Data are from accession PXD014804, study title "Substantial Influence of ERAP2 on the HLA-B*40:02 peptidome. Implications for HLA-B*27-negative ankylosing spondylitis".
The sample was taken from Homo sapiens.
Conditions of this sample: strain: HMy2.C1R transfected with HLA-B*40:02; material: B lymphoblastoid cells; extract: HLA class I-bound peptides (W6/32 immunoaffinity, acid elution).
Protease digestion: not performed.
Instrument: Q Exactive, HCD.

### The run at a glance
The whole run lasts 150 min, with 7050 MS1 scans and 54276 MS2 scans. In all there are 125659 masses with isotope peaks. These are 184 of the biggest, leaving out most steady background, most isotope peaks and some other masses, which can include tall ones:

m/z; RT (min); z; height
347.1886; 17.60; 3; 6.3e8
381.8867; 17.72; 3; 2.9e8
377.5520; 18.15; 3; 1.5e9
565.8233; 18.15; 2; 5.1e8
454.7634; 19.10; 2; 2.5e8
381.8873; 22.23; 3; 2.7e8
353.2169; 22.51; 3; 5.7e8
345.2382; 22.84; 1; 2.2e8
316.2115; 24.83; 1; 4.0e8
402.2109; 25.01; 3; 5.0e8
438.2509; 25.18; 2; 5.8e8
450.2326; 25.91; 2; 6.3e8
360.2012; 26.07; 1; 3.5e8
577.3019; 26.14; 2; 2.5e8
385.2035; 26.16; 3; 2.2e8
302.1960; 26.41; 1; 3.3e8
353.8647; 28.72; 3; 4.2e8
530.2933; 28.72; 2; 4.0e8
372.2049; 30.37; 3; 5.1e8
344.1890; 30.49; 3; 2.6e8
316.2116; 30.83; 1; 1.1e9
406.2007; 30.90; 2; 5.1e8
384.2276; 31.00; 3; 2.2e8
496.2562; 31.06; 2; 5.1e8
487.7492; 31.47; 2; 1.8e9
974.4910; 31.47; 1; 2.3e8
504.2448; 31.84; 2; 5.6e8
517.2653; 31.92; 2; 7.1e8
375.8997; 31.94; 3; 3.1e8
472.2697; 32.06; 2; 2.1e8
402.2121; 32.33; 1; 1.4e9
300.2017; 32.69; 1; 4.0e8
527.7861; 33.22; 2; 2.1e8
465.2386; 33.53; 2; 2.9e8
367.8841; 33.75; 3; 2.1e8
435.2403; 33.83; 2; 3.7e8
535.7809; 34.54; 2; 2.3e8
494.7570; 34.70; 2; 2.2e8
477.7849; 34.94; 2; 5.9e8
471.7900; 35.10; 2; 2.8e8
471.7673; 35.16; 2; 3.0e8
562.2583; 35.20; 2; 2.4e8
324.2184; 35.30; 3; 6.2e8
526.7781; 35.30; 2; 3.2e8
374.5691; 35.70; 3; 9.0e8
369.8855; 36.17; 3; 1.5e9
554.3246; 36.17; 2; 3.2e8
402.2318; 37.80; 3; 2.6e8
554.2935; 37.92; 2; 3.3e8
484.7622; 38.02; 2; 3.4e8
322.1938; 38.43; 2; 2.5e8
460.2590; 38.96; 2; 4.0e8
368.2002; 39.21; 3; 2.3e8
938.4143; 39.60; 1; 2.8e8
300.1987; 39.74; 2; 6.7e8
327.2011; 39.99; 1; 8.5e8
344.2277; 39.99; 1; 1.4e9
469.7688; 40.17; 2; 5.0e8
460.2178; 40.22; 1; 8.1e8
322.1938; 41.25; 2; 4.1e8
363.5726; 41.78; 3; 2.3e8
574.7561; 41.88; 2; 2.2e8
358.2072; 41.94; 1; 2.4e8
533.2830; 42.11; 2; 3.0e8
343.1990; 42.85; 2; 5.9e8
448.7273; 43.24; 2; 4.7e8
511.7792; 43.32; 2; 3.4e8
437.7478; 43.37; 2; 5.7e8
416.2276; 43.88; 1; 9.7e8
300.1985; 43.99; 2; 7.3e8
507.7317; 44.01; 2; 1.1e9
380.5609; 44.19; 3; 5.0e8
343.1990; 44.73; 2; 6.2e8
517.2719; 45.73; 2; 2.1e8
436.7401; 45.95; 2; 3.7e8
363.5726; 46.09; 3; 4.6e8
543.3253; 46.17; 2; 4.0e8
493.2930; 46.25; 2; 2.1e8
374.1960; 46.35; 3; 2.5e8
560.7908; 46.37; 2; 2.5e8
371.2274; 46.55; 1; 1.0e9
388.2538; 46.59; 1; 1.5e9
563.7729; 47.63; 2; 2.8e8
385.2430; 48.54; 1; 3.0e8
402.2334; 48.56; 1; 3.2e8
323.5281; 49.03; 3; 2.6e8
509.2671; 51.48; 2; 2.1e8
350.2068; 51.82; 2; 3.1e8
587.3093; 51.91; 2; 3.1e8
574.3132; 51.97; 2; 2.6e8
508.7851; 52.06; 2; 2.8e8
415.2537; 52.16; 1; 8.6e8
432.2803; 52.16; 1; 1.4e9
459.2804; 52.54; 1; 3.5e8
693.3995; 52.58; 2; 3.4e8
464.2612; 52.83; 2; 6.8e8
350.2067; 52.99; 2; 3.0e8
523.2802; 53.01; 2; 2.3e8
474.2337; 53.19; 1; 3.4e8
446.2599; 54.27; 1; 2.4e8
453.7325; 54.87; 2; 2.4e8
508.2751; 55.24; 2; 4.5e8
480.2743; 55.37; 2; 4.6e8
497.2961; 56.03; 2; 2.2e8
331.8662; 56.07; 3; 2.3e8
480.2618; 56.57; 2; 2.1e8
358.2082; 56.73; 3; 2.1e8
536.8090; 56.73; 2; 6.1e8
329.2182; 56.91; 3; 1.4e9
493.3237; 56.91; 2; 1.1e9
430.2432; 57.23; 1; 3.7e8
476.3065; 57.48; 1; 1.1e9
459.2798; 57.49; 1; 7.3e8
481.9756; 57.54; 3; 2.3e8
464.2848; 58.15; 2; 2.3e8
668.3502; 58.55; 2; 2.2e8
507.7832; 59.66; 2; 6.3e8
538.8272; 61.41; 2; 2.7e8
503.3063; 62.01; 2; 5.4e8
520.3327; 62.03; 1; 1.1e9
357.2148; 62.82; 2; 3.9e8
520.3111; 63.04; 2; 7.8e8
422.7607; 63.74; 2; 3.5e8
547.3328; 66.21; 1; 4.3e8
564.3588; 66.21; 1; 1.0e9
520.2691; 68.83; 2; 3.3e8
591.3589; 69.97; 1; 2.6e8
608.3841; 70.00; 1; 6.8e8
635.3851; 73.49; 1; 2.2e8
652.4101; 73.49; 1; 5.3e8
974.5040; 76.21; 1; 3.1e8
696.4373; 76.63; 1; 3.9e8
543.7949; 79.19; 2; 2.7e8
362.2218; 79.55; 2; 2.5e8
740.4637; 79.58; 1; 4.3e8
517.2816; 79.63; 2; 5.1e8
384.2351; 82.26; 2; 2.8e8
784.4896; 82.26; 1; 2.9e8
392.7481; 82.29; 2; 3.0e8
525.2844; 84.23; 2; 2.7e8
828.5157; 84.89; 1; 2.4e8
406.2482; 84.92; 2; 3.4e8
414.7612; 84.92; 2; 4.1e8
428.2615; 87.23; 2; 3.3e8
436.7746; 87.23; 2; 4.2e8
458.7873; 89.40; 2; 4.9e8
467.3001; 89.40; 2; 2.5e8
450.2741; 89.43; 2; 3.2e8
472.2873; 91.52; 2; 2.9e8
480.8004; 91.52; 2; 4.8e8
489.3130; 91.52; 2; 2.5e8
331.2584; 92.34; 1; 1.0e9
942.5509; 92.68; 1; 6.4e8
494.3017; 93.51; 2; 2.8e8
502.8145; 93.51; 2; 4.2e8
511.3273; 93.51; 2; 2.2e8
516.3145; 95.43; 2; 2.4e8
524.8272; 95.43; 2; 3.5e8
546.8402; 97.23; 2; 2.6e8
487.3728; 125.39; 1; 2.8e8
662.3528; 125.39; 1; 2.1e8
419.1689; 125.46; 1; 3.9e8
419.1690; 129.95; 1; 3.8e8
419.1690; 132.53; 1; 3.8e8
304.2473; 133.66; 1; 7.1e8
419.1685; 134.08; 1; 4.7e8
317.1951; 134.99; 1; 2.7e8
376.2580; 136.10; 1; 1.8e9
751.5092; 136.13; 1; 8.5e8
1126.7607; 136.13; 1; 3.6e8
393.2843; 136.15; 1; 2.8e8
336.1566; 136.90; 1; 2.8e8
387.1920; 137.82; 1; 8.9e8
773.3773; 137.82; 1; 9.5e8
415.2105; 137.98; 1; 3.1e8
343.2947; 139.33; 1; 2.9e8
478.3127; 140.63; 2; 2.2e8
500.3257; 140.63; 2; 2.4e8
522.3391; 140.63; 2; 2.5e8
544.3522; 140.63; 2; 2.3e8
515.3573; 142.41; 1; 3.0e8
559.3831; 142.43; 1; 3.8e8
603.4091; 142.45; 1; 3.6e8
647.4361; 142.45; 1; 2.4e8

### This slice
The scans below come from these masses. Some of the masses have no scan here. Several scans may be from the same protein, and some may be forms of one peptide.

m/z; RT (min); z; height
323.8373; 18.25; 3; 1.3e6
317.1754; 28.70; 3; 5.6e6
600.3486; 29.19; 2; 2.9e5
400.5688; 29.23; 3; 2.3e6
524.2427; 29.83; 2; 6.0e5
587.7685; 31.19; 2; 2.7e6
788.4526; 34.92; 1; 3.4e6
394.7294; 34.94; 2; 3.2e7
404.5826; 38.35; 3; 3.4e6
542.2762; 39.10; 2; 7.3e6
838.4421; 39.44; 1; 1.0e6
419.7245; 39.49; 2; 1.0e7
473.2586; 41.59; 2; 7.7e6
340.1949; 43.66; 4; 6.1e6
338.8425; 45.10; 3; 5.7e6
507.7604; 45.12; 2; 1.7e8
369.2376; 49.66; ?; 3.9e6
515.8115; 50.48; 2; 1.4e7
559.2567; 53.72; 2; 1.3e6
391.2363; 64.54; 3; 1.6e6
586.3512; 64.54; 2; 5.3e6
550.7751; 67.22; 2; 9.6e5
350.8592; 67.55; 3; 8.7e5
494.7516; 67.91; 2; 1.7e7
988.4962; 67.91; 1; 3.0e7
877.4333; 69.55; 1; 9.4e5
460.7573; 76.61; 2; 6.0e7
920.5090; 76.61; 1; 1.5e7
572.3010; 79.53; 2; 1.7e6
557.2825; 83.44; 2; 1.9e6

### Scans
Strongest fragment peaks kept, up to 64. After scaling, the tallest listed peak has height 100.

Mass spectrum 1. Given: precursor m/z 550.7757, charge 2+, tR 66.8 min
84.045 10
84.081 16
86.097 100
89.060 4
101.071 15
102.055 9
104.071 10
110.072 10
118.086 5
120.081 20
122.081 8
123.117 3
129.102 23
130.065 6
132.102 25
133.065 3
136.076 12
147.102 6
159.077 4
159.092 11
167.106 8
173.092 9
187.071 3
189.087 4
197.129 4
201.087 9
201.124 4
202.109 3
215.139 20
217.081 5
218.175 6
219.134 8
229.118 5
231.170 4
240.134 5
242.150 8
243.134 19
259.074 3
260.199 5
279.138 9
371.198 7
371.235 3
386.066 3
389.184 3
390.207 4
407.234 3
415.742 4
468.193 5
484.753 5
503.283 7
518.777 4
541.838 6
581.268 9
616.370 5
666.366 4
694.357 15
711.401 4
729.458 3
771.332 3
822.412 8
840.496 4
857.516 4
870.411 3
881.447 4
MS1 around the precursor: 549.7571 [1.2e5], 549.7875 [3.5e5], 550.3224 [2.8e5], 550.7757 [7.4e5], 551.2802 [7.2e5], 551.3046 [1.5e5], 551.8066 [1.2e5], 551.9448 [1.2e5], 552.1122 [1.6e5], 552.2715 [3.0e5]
Ranking: unidentified

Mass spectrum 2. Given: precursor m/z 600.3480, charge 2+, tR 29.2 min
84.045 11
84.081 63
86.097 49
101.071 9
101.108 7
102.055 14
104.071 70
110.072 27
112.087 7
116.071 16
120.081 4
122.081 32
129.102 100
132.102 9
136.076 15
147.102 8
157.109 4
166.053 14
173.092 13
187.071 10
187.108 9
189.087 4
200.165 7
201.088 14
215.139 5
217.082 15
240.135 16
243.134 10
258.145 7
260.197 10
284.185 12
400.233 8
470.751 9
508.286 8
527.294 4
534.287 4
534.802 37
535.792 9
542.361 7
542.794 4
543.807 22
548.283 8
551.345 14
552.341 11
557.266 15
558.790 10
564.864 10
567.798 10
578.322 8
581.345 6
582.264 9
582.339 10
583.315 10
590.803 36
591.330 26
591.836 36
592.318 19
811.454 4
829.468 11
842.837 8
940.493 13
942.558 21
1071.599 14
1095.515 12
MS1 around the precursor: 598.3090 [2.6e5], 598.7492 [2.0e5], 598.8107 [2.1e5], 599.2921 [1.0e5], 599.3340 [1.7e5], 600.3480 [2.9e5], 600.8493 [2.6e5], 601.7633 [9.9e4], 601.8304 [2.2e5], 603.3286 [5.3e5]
Ranking:
1) KELHRFEKL - very strong, 99%
Source protein: Formin-like protein 3 (FMNL3, Q8IVF7)
Labelled peaks:
  84.05 imm. E-H2O
  84.08 imm. K-NH3
  86.10 imm. L/I
  101.11 a1+
  102.06 imm. E
  110.07 imm. H
  112.09 imm. R-NH3
  120.08 imm. F
  132.10 y1+
  240.14 b2-H2O+
  258.15 b2+
  260.20 y2+
  470.75 b7++
  508.29 b4+
  527.29 y8-H2O++
  534.80 b8++
  591.84 prec-NH3++
  811.45 b6+
  829.47 y6+
  940.49 b7+
  942.56 y7+
  1071.60 y8+

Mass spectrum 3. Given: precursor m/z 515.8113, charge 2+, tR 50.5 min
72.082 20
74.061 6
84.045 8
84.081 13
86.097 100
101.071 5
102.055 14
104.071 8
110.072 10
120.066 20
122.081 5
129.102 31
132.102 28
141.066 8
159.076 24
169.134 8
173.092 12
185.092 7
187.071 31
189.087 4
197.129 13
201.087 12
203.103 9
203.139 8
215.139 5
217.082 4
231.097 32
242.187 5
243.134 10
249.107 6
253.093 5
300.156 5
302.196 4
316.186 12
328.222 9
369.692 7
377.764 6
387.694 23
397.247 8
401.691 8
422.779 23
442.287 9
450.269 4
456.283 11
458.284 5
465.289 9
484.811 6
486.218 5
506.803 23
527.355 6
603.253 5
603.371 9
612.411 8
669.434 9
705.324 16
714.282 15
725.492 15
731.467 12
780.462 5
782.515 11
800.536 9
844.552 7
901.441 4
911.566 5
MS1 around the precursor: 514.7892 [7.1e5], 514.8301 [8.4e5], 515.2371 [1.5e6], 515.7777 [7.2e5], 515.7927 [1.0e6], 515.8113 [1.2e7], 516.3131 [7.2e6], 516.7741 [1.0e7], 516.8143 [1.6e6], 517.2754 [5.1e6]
Ranking:
1) GELKKLLET - very strong, 99%
Source protein: Cullin-1 (CUL1, Q13616)
Labelled peaks:
  74.06 imm. T
  84.05 imm. E-H2O
  84.08 imm. K-NH3
  86.10 imm. L/I
  102.06 y1-H2O+
  120.07 y1+
  159.08 a2+
  187.07 b2+
  215.14 int EL-CO
  231.10 y2-H2O+
  242.19 int LK
  243.13 int EL
  249.11 y2+
  300.16 b3+
  422.78 y7++
  456.28 b8++
  506.80 prec-H2O++
  603.37 y5+
  669.43 b6+
  731.47 y6+
  782.52 b7+
  844.55 y7+
  911.57 b8+

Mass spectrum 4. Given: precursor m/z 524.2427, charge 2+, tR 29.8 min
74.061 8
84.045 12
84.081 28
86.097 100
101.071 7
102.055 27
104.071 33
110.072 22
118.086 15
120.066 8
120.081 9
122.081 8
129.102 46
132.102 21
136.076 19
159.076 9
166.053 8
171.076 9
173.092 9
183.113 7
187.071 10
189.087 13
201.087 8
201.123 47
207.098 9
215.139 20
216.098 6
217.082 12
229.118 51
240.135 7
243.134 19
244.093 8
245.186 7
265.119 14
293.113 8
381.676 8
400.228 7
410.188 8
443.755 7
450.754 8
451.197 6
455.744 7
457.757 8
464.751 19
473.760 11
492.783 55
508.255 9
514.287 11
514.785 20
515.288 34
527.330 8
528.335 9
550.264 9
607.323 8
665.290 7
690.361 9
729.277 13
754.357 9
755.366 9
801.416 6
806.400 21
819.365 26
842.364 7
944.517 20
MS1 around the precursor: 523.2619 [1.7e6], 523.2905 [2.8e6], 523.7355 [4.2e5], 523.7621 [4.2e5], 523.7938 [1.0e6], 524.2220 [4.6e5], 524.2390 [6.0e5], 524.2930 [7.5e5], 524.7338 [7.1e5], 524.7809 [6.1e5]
Ranking:
1) VEGPDVREM(+15.99) - very strong, 99%
Source protein: Malonyl-CoA decarboxylase, mitochondrial (MLYCD, O95822)
Labelled peaks:
  84.05 imm. E-H2O
  102.06 imm. E
  166.05 y1+
  201.12 a2+
  229.12 b2+
  381.68 y6++
  410.19 y7++
  451.20 y3+
  550.26 y4+
  665.29 y5+
  755.37 y7-CH4SO+
  819.37 y7+

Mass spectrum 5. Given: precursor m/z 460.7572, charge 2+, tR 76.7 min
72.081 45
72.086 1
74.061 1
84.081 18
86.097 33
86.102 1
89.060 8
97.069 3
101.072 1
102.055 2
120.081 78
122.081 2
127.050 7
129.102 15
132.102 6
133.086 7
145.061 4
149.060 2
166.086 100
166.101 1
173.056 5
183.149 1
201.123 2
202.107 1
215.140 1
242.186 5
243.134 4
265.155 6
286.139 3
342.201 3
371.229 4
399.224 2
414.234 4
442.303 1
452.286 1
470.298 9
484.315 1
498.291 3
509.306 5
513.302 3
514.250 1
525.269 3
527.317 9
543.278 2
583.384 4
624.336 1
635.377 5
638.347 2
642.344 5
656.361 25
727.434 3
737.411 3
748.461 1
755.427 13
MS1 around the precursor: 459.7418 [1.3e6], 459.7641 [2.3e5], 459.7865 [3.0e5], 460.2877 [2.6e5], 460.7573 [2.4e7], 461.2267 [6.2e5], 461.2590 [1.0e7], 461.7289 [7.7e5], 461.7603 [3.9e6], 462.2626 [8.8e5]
Ranking:
1) GDIKIEVF - very strong, 99%
Source protein: Peptidyl-prolyl cis-trans isomerase-like 3 (PPIL3, Q9H2H8)
Labelled peaks:
  72.08 imm. V
  84.08 imm. K-NH3
  86.10 imm. L/I
  102.06 imm. E
  120.08 imm. F
  145.06 a2+
  166.09 y1+
  173.06 b2+
  215.14 int IE-CO
  242.19 int IK
  243.13 int IE
  265.16 y2+
  286.14 b3+
  342.20 int IEV
  371.23 int KIE
  414.23 b4+
  470.30 int DIKI
  484.32 int IKIE
  509.31 b5-H2O+
  527.32 b5+
  635.38 y5+
  638.35 b6-H2O+
  656.36 b6+
  727.43 a7+
  748.46 y6+
  755.43 b7+

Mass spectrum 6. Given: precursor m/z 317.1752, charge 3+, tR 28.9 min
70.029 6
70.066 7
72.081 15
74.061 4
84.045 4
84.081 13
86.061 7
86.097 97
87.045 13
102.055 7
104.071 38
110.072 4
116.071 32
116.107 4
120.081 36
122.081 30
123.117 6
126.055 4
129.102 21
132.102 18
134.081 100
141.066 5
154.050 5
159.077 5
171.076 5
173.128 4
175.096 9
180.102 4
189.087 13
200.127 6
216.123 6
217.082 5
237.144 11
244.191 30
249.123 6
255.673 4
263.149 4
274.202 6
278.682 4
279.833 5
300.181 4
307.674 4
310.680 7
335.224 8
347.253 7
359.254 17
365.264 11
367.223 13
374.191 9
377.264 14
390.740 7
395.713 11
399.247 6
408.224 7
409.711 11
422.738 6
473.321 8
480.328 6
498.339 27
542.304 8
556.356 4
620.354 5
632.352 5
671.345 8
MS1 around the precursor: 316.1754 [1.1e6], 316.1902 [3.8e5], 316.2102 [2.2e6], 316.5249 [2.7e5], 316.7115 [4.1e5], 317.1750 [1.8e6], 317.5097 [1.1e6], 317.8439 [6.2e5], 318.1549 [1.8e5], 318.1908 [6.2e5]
Ranking:
1) FERKADAL - moderate, 65%
2) SELM(+15.99)GRKL - very weak, 10%
The fragments do not clearly separate these candidates.
Source protein: THO complex subunit 4 (ALYREF, Q86V81), if the peptide is right
Labelled peaks, assuming the first:
  84.05 imm. E-H2O
  84.08 imm. K-NH3
  86.10 imm. L/I
  102.06 imm. E
  120.08 imm. F
  132.10 y1+
  249.12 a2+
  307.67 b5-H2O++
  374.19 b6++
  409.71 b7++
  632.35 b5+

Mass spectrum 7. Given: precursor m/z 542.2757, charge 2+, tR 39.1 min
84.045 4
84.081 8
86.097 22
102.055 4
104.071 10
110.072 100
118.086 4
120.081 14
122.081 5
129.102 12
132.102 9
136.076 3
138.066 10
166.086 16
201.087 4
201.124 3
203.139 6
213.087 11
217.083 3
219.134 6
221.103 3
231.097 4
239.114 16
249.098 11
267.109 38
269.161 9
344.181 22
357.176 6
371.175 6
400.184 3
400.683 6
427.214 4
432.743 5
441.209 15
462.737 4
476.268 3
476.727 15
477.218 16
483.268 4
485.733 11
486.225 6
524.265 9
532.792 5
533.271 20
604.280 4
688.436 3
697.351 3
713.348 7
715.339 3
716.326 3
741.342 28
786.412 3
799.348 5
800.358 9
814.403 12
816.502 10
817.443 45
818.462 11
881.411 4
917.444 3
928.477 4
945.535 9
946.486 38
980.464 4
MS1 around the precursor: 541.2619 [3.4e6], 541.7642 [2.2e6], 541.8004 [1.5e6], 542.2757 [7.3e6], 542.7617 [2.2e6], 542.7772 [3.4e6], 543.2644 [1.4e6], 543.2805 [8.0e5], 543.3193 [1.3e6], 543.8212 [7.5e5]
Ranking:
1) HESERLEAL - very strong, 99%
Source protein: COP9 signalosome complex subunit 4 (COPS4, Q9BT78)
Labelled peaks:
  84.05 imm. E-H2O
  86.10 imm. L/I
  102.06 imm. E
  110.07 imm. H
  132.10 y1+
  201.09 int EA
  203.14 y2+
  217.08 int ES
  239.11 a2+
  249.10 b2-H2O+
  267.11 b2+
  441.21 b7++
  476.73 b8++
  533.27 prec-H2O++
  817.44 y7+
  881.41 b7+
  928.48 y8-H2O+
  946.49 y8+

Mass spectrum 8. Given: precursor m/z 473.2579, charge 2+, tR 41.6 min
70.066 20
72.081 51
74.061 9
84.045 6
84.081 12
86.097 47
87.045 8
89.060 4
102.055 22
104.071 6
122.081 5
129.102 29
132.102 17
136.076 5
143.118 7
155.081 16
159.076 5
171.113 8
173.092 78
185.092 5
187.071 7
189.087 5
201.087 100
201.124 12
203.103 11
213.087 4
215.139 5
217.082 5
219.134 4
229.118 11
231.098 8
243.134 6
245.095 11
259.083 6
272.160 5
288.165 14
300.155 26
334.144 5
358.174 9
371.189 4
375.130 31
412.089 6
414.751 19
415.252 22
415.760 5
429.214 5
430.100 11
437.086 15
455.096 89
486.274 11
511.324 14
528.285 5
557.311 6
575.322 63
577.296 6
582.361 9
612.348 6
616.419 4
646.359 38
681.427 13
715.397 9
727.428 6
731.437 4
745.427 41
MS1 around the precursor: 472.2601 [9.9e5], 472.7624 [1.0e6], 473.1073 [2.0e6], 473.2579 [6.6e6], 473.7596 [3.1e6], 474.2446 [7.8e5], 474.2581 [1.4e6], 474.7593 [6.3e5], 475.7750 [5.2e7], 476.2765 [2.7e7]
Ranking:
1) AEVAPM(+15.99)LKA - strong, 90%
Source protein: Kelch-like protein 21 (KLHL21, Q9UJP4)
Labelled peaks:
  70.07 imm. P
  72.08 imm. V
  84.05 imm. E-H2O
  84.08 imm. K-NH3
  86.10 imm. L/I
  102.06 imm. E
  143.12 int VA-CO
  171.11 int VA
  173.09 a2+
  201.09 b2+
  201.12 y2-NH3+
  229.12 int EV
  245.10 int PM(+15.99)
  272.16 a3+
  288.17 y5++
  300.16 b3+
  371.19 b4+
  429.21 int APM(+15.99)L
  486.27 int PM(+15.99)LK
  511.32 y5-CH4SO+
  575.32 y5+
  582.36 y6-CH4SO+
  646.36 y6+
  681.43 y7-CH4SO+
  745.43 y7+

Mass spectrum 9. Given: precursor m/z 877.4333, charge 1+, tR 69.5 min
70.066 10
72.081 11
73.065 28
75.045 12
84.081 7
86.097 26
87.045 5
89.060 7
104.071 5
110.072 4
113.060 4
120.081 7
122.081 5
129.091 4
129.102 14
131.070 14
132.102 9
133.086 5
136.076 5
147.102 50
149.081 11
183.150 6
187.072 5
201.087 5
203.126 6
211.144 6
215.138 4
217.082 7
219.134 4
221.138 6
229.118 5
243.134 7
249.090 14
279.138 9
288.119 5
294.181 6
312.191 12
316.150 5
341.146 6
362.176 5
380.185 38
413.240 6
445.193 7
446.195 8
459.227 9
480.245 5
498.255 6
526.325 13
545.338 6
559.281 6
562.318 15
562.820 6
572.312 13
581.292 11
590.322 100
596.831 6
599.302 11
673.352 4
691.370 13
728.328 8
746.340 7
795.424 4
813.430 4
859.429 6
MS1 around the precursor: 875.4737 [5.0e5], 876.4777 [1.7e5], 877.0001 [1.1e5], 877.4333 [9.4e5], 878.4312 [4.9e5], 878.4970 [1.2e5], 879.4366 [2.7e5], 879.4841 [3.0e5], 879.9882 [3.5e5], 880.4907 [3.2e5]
Ranking:
1) GETPLTM(+15.99)L - very strong, 99%
Source protein: Cullin-associated NEDD8-dissociated protein 1 (CAND1, Q86VP6)
Labelled peaks:
  70.07 imm. P
  86.10 imm. L/I
  132.10 y1+
  183.15 int PL-CO
  187.07 b2+
  211.14 int PL
  215.14 y2-CH4SO+
  249.09 int TM(+15.99)
  279.14 y2+
  288.12 b3+
  294.18 int TPL-H2O
  312.19 int TPL
  362.18 y3-H2O+
  380.19 y3+
  413.24 int TPLT
  459.23 int PLTM(+15.99)
  480.25 b5-H2O+
  498.26 b5+
  526.33 y5-CH4SO+
  572.31 y5-H2O+
  581.29 b6-H2O+
  590.32 y5+
  599.30 b6+
  691.37 y6+
  728.33 b7-H2O+
  746.34 b7+
  813.43 prec-CH4SO+
  859.43 prec-H2O+

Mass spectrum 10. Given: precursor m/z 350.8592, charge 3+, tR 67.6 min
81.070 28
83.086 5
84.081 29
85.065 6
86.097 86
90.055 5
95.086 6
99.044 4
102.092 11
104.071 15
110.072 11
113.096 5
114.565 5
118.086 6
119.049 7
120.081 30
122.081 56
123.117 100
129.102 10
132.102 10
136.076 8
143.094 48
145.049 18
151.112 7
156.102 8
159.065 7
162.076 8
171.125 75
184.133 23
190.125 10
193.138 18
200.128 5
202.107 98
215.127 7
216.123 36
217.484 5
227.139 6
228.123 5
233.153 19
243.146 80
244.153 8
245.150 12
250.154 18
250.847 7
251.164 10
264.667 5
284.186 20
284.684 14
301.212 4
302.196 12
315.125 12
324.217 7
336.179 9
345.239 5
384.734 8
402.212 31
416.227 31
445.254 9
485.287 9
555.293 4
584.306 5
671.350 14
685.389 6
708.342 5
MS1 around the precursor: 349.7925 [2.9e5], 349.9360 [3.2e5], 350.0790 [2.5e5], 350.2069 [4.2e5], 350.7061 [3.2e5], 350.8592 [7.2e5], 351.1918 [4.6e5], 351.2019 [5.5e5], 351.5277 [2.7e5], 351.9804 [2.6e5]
Ranking:
1) KEIYHFTL - strong, 90%
Source protein: COP9 signalosome complex subunit 4 (COPS4, Q9BT78)
Labelled peaks:
  84.08 imm. K-NH3
  86.10 imm. L/I
  110.07 imm. H
  120.08 imm. F
  132.10 y1+
  136.08 imm. Y
  233.15 y2+
  336.18 b5++
  671.35 b5+

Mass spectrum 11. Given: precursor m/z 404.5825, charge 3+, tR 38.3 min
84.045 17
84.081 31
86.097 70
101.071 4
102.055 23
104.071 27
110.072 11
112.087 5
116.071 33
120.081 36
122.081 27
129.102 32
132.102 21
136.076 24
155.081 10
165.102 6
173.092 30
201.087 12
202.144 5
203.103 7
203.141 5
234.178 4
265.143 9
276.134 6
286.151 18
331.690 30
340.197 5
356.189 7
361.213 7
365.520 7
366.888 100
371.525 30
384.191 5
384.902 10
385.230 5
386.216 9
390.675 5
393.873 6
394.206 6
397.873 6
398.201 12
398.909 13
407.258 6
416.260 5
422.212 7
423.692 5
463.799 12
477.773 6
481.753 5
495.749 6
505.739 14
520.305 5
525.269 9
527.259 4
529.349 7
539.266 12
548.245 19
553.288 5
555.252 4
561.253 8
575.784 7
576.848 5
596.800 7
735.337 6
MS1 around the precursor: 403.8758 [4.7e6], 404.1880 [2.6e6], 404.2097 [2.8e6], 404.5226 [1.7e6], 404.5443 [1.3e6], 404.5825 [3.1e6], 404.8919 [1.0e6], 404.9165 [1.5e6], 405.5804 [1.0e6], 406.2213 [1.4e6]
Ranking:
1) REQRILQRL - strong, 95%
Source protein: Male-specific lethal 1 homolog (MSL1, Q68DK7)
Labelled peaks:
  84.05 imm. E-H2O
  86.10 imm. L/I
  101.07 imm. Q
  102.06 imm. E
  112.09 imm. R-NH3
  132.10 y1+
  286.15 b2+
  386.22 a3+
  398.91 prec-NH3+++
  416.26 y3+
  463.80 y7++
  529.35 y4+
  553.29 b4-NH3+

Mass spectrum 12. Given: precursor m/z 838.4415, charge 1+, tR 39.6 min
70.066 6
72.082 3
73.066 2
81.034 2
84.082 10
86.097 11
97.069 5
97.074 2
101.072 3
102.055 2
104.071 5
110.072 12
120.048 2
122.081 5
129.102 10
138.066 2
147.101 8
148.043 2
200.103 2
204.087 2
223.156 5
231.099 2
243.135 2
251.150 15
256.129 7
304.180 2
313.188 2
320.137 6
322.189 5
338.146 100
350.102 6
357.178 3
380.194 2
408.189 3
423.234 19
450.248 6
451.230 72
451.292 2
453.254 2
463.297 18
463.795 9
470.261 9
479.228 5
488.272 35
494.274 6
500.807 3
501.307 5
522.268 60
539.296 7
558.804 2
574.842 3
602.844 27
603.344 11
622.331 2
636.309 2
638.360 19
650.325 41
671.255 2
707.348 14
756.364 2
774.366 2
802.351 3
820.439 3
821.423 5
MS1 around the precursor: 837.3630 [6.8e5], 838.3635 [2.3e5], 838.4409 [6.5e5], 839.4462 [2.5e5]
Ranking:
1) AEHIAQGL - very strong, 99%
Source protein: Tyrosine-protein kinase BTK (BTK, Q06187)
Labelled peaks:
  86.10 imm. L/I
  101.07 imm. Q
  102.06 imm. E
  110.07 imm. H
  200.10 int AQ
  223.16 int HI-CO
  251.15 int HI
  313.19 int IAQ
  322.19 int HIA
  338.15 b3+
  380.19 int EHI
  423.23 a4+
  450.25 int HIAQ
  451.23 b4+
  494.27 a5+
  501.31 y5+
  522.27 b5+
  622.33 a6+
  638.36 y6+
  650.33 b6+
  707.35 b7+
  820.44 prec-H2O+
  821.42 prec-NH3+

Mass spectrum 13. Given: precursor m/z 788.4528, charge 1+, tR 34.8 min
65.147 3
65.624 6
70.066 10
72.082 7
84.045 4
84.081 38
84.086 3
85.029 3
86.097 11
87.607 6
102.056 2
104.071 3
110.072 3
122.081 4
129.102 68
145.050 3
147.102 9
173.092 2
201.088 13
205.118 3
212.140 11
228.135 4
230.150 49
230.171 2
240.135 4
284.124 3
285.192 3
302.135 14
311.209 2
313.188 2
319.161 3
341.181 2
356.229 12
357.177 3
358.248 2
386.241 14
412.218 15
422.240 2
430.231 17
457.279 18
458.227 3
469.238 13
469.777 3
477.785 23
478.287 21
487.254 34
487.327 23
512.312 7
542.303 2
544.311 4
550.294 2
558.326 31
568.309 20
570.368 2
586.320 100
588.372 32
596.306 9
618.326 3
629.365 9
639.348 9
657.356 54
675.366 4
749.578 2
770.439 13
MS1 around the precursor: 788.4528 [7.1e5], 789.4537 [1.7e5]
Ranking:
1) AETKGVAL - very strong, 99%
Source protein: Argininosuccinate lyase (ASL, P04424)
Labelled peaks:
  72.08 imm. V
  84.05 imm. E-H2O
  84.08 imm. K-NH3
  86.10 imm. L/I
  102.06 imm. E
  173.09 a2+
  201.09 b2+
  212.14 int TK-H2O
  228.14 int GVA
  230.15 int TK
  285.19 int KGV
  302.14 b3+
  356.23 int KGVA
  386.24 int TKGV
  412.22 b4-H2O+
  430.23 b4+
  469.24 b5-H2O+
  487.25 b5+
  487.33 y5+
  558.33 a6+
  568.31 b6-H2O+
  570.37 y6-H2O+
  586.32 b6+
  588.37 y6+
  629.37 a7+
  639.35 b7-H2O+
  657.36 b7+
  770.44 prec-H2O+

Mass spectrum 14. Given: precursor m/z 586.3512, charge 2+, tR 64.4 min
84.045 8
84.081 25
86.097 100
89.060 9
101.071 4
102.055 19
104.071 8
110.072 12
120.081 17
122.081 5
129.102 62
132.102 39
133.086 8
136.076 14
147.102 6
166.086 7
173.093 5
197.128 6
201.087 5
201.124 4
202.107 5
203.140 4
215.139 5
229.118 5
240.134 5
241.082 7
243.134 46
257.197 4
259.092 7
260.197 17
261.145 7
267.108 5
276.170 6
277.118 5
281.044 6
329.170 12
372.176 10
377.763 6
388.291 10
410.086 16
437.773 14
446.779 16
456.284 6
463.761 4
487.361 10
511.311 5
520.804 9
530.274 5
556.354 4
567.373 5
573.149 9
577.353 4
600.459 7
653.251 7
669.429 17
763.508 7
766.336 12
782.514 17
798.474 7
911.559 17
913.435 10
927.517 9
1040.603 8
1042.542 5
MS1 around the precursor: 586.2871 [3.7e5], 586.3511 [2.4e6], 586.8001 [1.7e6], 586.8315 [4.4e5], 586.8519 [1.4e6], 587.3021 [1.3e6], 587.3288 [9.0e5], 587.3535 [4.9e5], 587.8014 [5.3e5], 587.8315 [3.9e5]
Ranking:
1) KEKVAIIEEL - very strong, 99%
Source protein: N-alpha-acetyltransferase 15, NatA auxiliary subunit (NAA15, Q9BXJ9)
Labelled peaks:
  84.05 imm. E-H2O
  84.08 imm. K-NH3
  86.10 imm. L/I
  102.06 imm. E
  132.10 y1+
  240.13 b2-H2O+
  243.13 y2-H2O+
  261.15 y2+
  372.18 y3-H2O+
  456.28 b8++
  520.80 b9++
  556.35 b5+
  577.35 prec-H2O++
  669.43 b6+
  782.51 b7+
  911.56 b8+
  1040.60 b9+

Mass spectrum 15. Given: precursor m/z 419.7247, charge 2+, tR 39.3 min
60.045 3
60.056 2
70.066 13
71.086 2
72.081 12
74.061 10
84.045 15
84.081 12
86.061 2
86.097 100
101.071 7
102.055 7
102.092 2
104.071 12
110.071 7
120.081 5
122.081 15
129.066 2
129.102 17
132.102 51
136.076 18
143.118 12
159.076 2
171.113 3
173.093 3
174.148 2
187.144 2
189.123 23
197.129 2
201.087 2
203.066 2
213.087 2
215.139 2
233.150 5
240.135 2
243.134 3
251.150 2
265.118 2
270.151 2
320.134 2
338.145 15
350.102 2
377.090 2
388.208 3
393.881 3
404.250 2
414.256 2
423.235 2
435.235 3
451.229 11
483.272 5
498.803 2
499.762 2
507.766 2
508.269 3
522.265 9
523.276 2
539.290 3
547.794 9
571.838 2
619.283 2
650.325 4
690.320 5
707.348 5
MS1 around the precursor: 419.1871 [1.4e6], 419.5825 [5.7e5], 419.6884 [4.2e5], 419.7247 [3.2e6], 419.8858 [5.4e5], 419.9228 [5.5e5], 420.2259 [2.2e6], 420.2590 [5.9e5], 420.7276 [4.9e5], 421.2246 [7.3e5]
The same neutral mass as scan 12, in a different charge state and at about the same time. Shared peaks include that scan's b3+, b4+, b5+, b6+ and b7+.
Ranking:
1) AEHIAQGL - very strong, 98%
Source protein: Tyrosine-protein kinase BTK (BTK, Q06187)
Labelled peaks:
  84.05 imm. E-H2O
  86.10 imm. L/I
  101.07 imm. Q
  102.06 imm. E
  110.07 imm. H
  132.10 y1+
  171.11 y2-H2O+
  173.09 a2+
  189.12 y2+
  201.09 b2+
  251.15 int HI
  320.13 b3-H2O+
  338.15 b3+
  423.24 a4+
  451.23 b4+
  522.27 b5+
  650.33 b6+
  690.32 b7-NH3+
  707.35 b7+

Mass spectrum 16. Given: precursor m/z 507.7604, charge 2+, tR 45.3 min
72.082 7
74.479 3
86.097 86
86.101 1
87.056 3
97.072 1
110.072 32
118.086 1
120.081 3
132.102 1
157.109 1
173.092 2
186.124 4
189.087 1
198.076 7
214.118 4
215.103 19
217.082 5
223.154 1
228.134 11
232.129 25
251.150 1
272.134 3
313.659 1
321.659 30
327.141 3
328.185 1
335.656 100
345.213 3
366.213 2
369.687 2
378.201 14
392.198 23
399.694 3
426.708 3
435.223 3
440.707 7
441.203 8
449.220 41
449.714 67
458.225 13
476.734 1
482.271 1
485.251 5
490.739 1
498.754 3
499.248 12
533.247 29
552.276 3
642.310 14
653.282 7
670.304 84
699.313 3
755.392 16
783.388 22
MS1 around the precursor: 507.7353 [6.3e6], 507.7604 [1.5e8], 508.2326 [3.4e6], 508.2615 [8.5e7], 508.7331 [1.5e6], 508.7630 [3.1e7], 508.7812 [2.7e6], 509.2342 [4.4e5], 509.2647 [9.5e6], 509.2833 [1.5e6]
Ranking:
1) RDFNHINV - very strong, 99%
Source protein: Large ribosomal subunit protein uL6 (RPL9, P32969)
Labelled peaks:
  72.08 imm. V
  86.10 imm. L/I
  87.06 imm. N
  110.07 imm. H
  118.09 y1+
  120.08 imm. F
  214.12 y2-H2O+
  215.10 y2-NH3+
  223.15 int HI-CO
  228.13 int IN
  232.13 y2+
  251.15 int HI
  272.13 b2+
  327.14 b5-NH3++
  328.19 y3-NH3+
  335.66 b5++
  345.21 y3+
  392.20 b6++
  440.71 b7-NH3++
  449.22 b7++
  482.27 y4+
  498.75 prec-H2O++
  499.25 prec-NH3++
  533.25 b4+
  642.31 a5+
  653.28 b5-NH3+
  670.30 b5+
  755.39 a6+
  783.39 b6+

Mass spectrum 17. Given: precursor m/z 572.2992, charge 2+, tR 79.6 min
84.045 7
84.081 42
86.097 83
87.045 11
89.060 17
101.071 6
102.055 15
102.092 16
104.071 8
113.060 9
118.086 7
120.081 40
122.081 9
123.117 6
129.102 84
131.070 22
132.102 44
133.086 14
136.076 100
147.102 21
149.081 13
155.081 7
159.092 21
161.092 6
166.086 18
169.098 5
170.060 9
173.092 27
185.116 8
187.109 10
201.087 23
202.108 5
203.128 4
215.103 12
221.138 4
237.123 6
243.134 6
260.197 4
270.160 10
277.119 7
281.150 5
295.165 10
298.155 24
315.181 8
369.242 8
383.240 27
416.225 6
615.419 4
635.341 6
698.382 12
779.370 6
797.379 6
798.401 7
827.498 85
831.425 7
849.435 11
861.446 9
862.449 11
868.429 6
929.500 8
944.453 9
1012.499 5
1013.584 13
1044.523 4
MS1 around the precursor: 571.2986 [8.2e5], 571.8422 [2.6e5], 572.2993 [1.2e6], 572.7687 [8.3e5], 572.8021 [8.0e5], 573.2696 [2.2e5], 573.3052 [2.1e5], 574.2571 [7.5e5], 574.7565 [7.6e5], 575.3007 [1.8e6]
Ranking:
1) VDYKLETYL - moderate, 65%
Source protein: COP9 signalosome complex subunit 4 (COPS4, Q9BT78), if the peptide is right
Labelled peaks:
  84.05 imm. E-H2O
  84.08 imm. K-NH3
  86.10 imm. L/I
  102.06 imm. E
  132.10 y1+
  136.08 imm. Y
  187.11 a2+
  215.10 b2+
  295.17 y2+
  831.43 b7-H2O+
  849.44 b7+
  929.50 y7+
  1012.50 b8+
  1044.52 y8+

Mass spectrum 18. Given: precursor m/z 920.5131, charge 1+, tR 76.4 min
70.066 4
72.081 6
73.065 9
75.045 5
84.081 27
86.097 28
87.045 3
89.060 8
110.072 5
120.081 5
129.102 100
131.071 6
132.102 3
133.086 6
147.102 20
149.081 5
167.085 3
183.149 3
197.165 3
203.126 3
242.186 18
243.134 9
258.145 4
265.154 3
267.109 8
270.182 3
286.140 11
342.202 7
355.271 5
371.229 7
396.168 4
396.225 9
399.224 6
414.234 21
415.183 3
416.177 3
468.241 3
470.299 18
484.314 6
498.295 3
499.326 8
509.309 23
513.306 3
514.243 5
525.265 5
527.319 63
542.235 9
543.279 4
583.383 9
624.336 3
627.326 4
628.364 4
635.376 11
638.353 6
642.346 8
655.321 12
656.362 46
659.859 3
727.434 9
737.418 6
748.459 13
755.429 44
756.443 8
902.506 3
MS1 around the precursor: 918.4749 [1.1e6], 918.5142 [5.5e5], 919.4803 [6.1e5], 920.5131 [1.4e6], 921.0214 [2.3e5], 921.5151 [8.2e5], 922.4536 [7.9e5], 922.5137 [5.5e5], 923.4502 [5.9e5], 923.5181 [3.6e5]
Same neutral mass as scan 5, at another charge and at about the same time. Shared peaks include scan 5's b3+, b4+, b5+, b6+, b7+, y2+, y5+ and y6+.
Ranking:
1) GDIKIEVF - very strong, 99%
Source protein: Peptidyl-prolyl cis-trans isomerase-like 3 (PPIL3, Q9H2H8)
Labelled peaks:
  72.08 imm. V
  84.08 imm. K-NH3
  86.10 imm. L/I
  120.08 imm. F
  242.19 int IK
  243.13 int IE
  258.15 a3+
  265.15 y2+
  286.14 b3+
  342.20 int IEV
  355.27 int IKI
  371.23 int KIE
  396.23 b4-H2O+
  414.23 b4+
  470.30 int DIKI
  484.31 int IKIE
  499.33 a5+
  509.31 b5-H2O+
  527.32 b5+
  628.36 a6+
  635.38 y5+
  638.35 b6-H2O+
  656.36 b6+
  727.43 a7+
  737.42 b7-H2O+
  748.46 y6+
  755.43 b7+
  902.51 prec-H2O+

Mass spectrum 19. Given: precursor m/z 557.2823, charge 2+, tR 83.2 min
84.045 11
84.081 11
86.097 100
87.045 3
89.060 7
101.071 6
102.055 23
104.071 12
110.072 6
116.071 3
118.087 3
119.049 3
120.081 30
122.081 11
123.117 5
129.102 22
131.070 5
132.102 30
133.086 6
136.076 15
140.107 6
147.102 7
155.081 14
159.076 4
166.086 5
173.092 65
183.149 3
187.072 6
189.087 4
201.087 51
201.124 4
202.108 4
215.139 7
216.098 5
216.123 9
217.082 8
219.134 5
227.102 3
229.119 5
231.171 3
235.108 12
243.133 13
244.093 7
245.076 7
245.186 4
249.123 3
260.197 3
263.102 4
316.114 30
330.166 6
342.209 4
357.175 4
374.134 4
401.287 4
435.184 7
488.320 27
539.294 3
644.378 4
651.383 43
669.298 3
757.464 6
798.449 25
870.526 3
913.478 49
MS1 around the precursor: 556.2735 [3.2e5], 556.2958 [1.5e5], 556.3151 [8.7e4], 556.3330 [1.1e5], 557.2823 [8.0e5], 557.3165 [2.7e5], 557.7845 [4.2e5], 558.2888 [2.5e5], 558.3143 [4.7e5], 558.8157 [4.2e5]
Ranking:
1) AEDFYSRLL - very strong, 99%
Source protein: Protein zwilch homolog (ZWILCH, Q9H900)
Labelled peaks:
  84.05 imm. E-H2O
  86.10 imm. L/I
  102.06 imm. E
  120.08 imm. F
  132.10 y1+
  136.08 imm. Y
  173.09 a2+
  201.09 b2+
  217.08 int ED-CO
  235.11 int DF-CO
  245.08 int ED
  245.19 y2+
  263.10 int DF
  316.11 b3+
  401.29 y3+
  488.32 y4+
  651.38 y5+
  798.45 y6+
  913.48 y7+

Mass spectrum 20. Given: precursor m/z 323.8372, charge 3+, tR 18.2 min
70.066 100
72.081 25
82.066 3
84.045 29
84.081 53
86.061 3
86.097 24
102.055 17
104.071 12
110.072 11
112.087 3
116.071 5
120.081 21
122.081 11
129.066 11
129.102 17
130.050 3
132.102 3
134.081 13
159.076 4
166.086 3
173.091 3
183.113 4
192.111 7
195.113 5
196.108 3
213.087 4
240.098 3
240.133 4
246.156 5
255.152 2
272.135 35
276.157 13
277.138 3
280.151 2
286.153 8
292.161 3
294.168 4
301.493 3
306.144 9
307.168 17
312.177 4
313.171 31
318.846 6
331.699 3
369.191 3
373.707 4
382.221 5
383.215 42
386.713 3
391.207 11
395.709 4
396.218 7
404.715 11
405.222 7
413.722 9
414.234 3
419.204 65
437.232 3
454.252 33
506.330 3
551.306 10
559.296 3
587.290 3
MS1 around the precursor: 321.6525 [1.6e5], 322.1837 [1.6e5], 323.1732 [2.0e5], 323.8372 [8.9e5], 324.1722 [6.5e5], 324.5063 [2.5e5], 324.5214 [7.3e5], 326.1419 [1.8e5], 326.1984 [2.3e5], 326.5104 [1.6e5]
Ranking:
1) RDFPAHRA - very strong, 99%
Source protein: Kelch-like protein 21 (KLHL21, Q9UJP4)
Labelled peaks:
  70.07 imm. P
  110.07 imm. H
  112.09 imm. R-NH3
  120.08 imm. F
  192.11 y3++
  246.16 y2+
  272.14 b2+
  276.16 y5++
  294.17 int HR
  383.22 y3+
  391.21 a3+
  419.20 b3+
  454.25 y4+
  551.31 y5+
  559.30 a5+
  587.29 b5+

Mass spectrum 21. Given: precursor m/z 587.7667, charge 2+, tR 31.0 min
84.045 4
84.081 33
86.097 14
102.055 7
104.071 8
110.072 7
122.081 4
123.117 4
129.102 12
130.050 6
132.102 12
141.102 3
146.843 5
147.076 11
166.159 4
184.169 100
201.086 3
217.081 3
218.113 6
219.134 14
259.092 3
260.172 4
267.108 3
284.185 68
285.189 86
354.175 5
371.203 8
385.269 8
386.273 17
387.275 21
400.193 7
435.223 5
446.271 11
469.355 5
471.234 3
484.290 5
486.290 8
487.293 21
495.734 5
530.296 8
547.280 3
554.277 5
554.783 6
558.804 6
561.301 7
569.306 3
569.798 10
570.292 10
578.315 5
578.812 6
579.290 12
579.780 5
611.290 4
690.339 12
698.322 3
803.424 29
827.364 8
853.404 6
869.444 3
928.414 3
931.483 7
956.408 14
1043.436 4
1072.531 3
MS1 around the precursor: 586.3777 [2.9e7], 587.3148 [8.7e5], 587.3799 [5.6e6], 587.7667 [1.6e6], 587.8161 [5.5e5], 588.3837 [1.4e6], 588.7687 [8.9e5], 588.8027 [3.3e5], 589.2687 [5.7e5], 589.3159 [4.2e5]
Ranking:
1) RENPGGSEESL - strong, 90%
Source protein: Zinc finger and BTB domain-containing protein 32 (ZBTB32, Q9Y2Y4)
Labelled peaks:
  84.05 imm. E-H2O
  86.10 imm. L/I
  102.06 imm. E
  132.10 y1+
  219.13 y2+
  400.19 b3+
  611.29 b6+
  698.32 b7+
  827.36 b8+
  928.41 a9+
  956.41 b9+
  1043.44 b10+

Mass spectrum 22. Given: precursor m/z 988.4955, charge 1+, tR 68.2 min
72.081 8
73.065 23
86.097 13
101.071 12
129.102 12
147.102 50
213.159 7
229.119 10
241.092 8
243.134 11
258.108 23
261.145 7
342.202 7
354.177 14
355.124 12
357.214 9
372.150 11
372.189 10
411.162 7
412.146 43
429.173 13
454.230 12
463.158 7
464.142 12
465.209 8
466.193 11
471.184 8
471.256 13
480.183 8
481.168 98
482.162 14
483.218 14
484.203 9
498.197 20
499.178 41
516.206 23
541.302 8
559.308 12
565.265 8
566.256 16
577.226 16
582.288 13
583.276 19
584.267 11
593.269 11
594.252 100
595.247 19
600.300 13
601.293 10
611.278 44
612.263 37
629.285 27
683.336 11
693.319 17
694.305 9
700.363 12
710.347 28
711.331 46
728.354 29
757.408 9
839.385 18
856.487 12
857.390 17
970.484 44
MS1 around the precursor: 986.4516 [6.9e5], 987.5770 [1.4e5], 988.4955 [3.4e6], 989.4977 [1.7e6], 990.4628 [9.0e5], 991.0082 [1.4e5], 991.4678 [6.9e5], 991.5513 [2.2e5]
Ranking:
1) QENGSLVEI - very strong, 99%
Source protein: Large ribosomal subunit protein uL6 (RPL9, P32969)
Labelled peaks:
  72.08 imm. V
  86.10 imm. L/I
  101.07 a1+
  213.16 int LV
  229.12 int VE
  243.13 y2-H2O+
  258.11 b2+
  261.15 y2+
  342.20 y3-H2O+
  357.21 int GSLV
  372.15 b3+
  372.19 int NGSL
  411.16 b4-H2O+
  412.15 b4-NH3+
  429.17 b4+
  498.20 b5-H2O+
  499.18 b5-NH3+
  516.21 b5+
  601.29 a6+
  611.28 b6-H2O+
  612.26 b6-NH3+
  629.29 b6+
  700.36 a7+
  710.35 b7-H2O+
  711.33 b7-NH3+
  728.35 b7+
  839.39 b8-H2O+
  857.39 b8+
  970.48 prec-H2O+

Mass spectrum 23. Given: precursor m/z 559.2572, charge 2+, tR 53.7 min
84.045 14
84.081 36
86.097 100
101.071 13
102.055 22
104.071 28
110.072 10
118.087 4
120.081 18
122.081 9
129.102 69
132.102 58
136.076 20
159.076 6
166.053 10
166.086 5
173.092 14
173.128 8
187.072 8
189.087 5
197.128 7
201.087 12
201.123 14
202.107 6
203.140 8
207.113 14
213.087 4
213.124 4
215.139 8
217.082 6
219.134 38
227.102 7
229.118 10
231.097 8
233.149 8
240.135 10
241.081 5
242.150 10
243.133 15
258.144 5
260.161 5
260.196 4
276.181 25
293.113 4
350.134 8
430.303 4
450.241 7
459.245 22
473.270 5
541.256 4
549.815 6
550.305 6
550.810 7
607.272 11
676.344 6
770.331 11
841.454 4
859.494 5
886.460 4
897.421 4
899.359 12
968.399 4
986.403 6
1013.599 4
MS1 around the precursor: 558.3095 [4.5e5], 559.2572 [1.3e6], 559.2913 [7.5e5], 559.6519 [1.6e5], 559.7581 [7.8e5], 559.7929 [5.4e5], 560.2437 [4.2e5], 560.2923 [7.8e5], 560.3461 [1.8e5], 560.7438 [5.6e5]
Ranking:
1) KEYADYESL - strong, 95%
Source protein: Peptide chain release factor 1-like, mitochondrial (MTRF1L, Q9UGC7)
Labelled peaks:
  84.05 imm. E-H2O
  84.08 imm. K-NH3
  86.10 imm. L/I
  102.06 imm. E
  132.10 y1+
  136.08 imm. Y
  201.12 y2-H2O+
  219.13 y2+
  240.14 b2-H2O+
  258.14 b2+
  350.13 int YAD
  607.27 b5+
  770.33 b6+
  968.40 b8-H2O+
  986.40 b8+

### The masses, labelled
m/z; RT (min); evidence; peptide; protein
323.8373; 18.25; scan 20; RDFPAHRA; KLHL21
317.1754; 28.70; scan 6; FERKADAL (uncertain); ALYREF, if the peptide is right
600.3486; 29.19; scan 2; KELHRFEKL; FMNL3
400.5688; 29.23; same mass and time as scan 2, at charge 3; KELHRFEKL; FMNL3
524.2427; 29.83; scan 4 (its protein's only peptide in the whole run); VEGPDVREM(+15.99); MLYCD (rests on one peptide)
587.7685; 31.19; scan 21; RENPGGSEESL; ZBTB32
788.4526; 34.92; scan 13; AETKGVAL; ASL
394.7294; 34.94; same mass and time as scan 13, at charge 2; AETKGVAL; ASL
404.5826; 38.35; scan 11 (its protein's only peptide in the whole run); REQRILQRL; MSL1 (rests on one peptide)
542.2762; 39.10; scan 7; HESERLEAL; COPS4
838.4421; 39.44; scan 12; AEHIAQGL; BTK
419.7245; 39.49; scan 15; AEHIAQGL; BTK
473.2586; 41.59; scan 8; AEVAPM(+15.99)LKA; KLHL21
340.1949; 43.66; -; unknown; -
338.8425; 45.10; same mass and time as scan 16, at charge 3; RDFNHINV; RPL9
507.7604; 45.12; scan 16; RDFNHINV; RPL9
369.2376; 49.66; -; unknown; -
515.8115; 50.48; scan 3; GELKKLLET; CUL1
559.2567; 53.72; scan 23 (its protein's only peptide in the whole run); KEYADYESL; MTRF1L (rests on one peptide)
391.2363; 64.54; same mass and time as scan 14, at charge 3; KEKVAIIEEL; NAA15
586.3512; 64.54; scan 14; KEKVAIIEEL; NAA15
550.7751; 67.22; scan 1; unknown; -
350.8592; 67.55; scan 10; KEIYHFTL; COPS4
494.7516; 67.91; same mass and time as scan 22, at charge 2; QENGSLVEI; RPL9
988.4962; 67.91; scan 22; QENGSLVEI; RPL9
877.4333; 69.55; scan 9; GETPLTM(+15.99)L; CAND1
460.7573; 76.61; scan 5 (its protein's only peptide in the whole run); GDIKIEVF; PPIL3 (rests on one peptide)
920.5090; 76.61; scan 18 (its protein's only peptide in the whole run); GDIKIEVF; PPIL3 (rests on one peptide)
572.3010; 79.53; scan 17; VDYKLETYL (uncertain); COPS4, if the peptide is right
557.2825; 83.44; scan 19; AEDFYSRLL; ZWILCH

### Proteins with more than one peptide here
- Scans 7 and 10: 2 peptides of COP9 signalosome complex subunit 4 (COPS4, Q9BT78). These scans cover residues 82-89 and 218-226 of its 406 residues. Scan 17 may belong here too.
- Scans 8 and 20: 2 peptides of Kelch-like protein 21 (KLHL21, Q9UJP4). These scans cover residues 45-52 and 363-371 of its 597 residues.
- Scans 16 and 22: 2 peptides of Large ribosomal subunit protein uL6 (RPL9, P32969). These scans cover residues 36-43 and 106-114 of its 192 residues.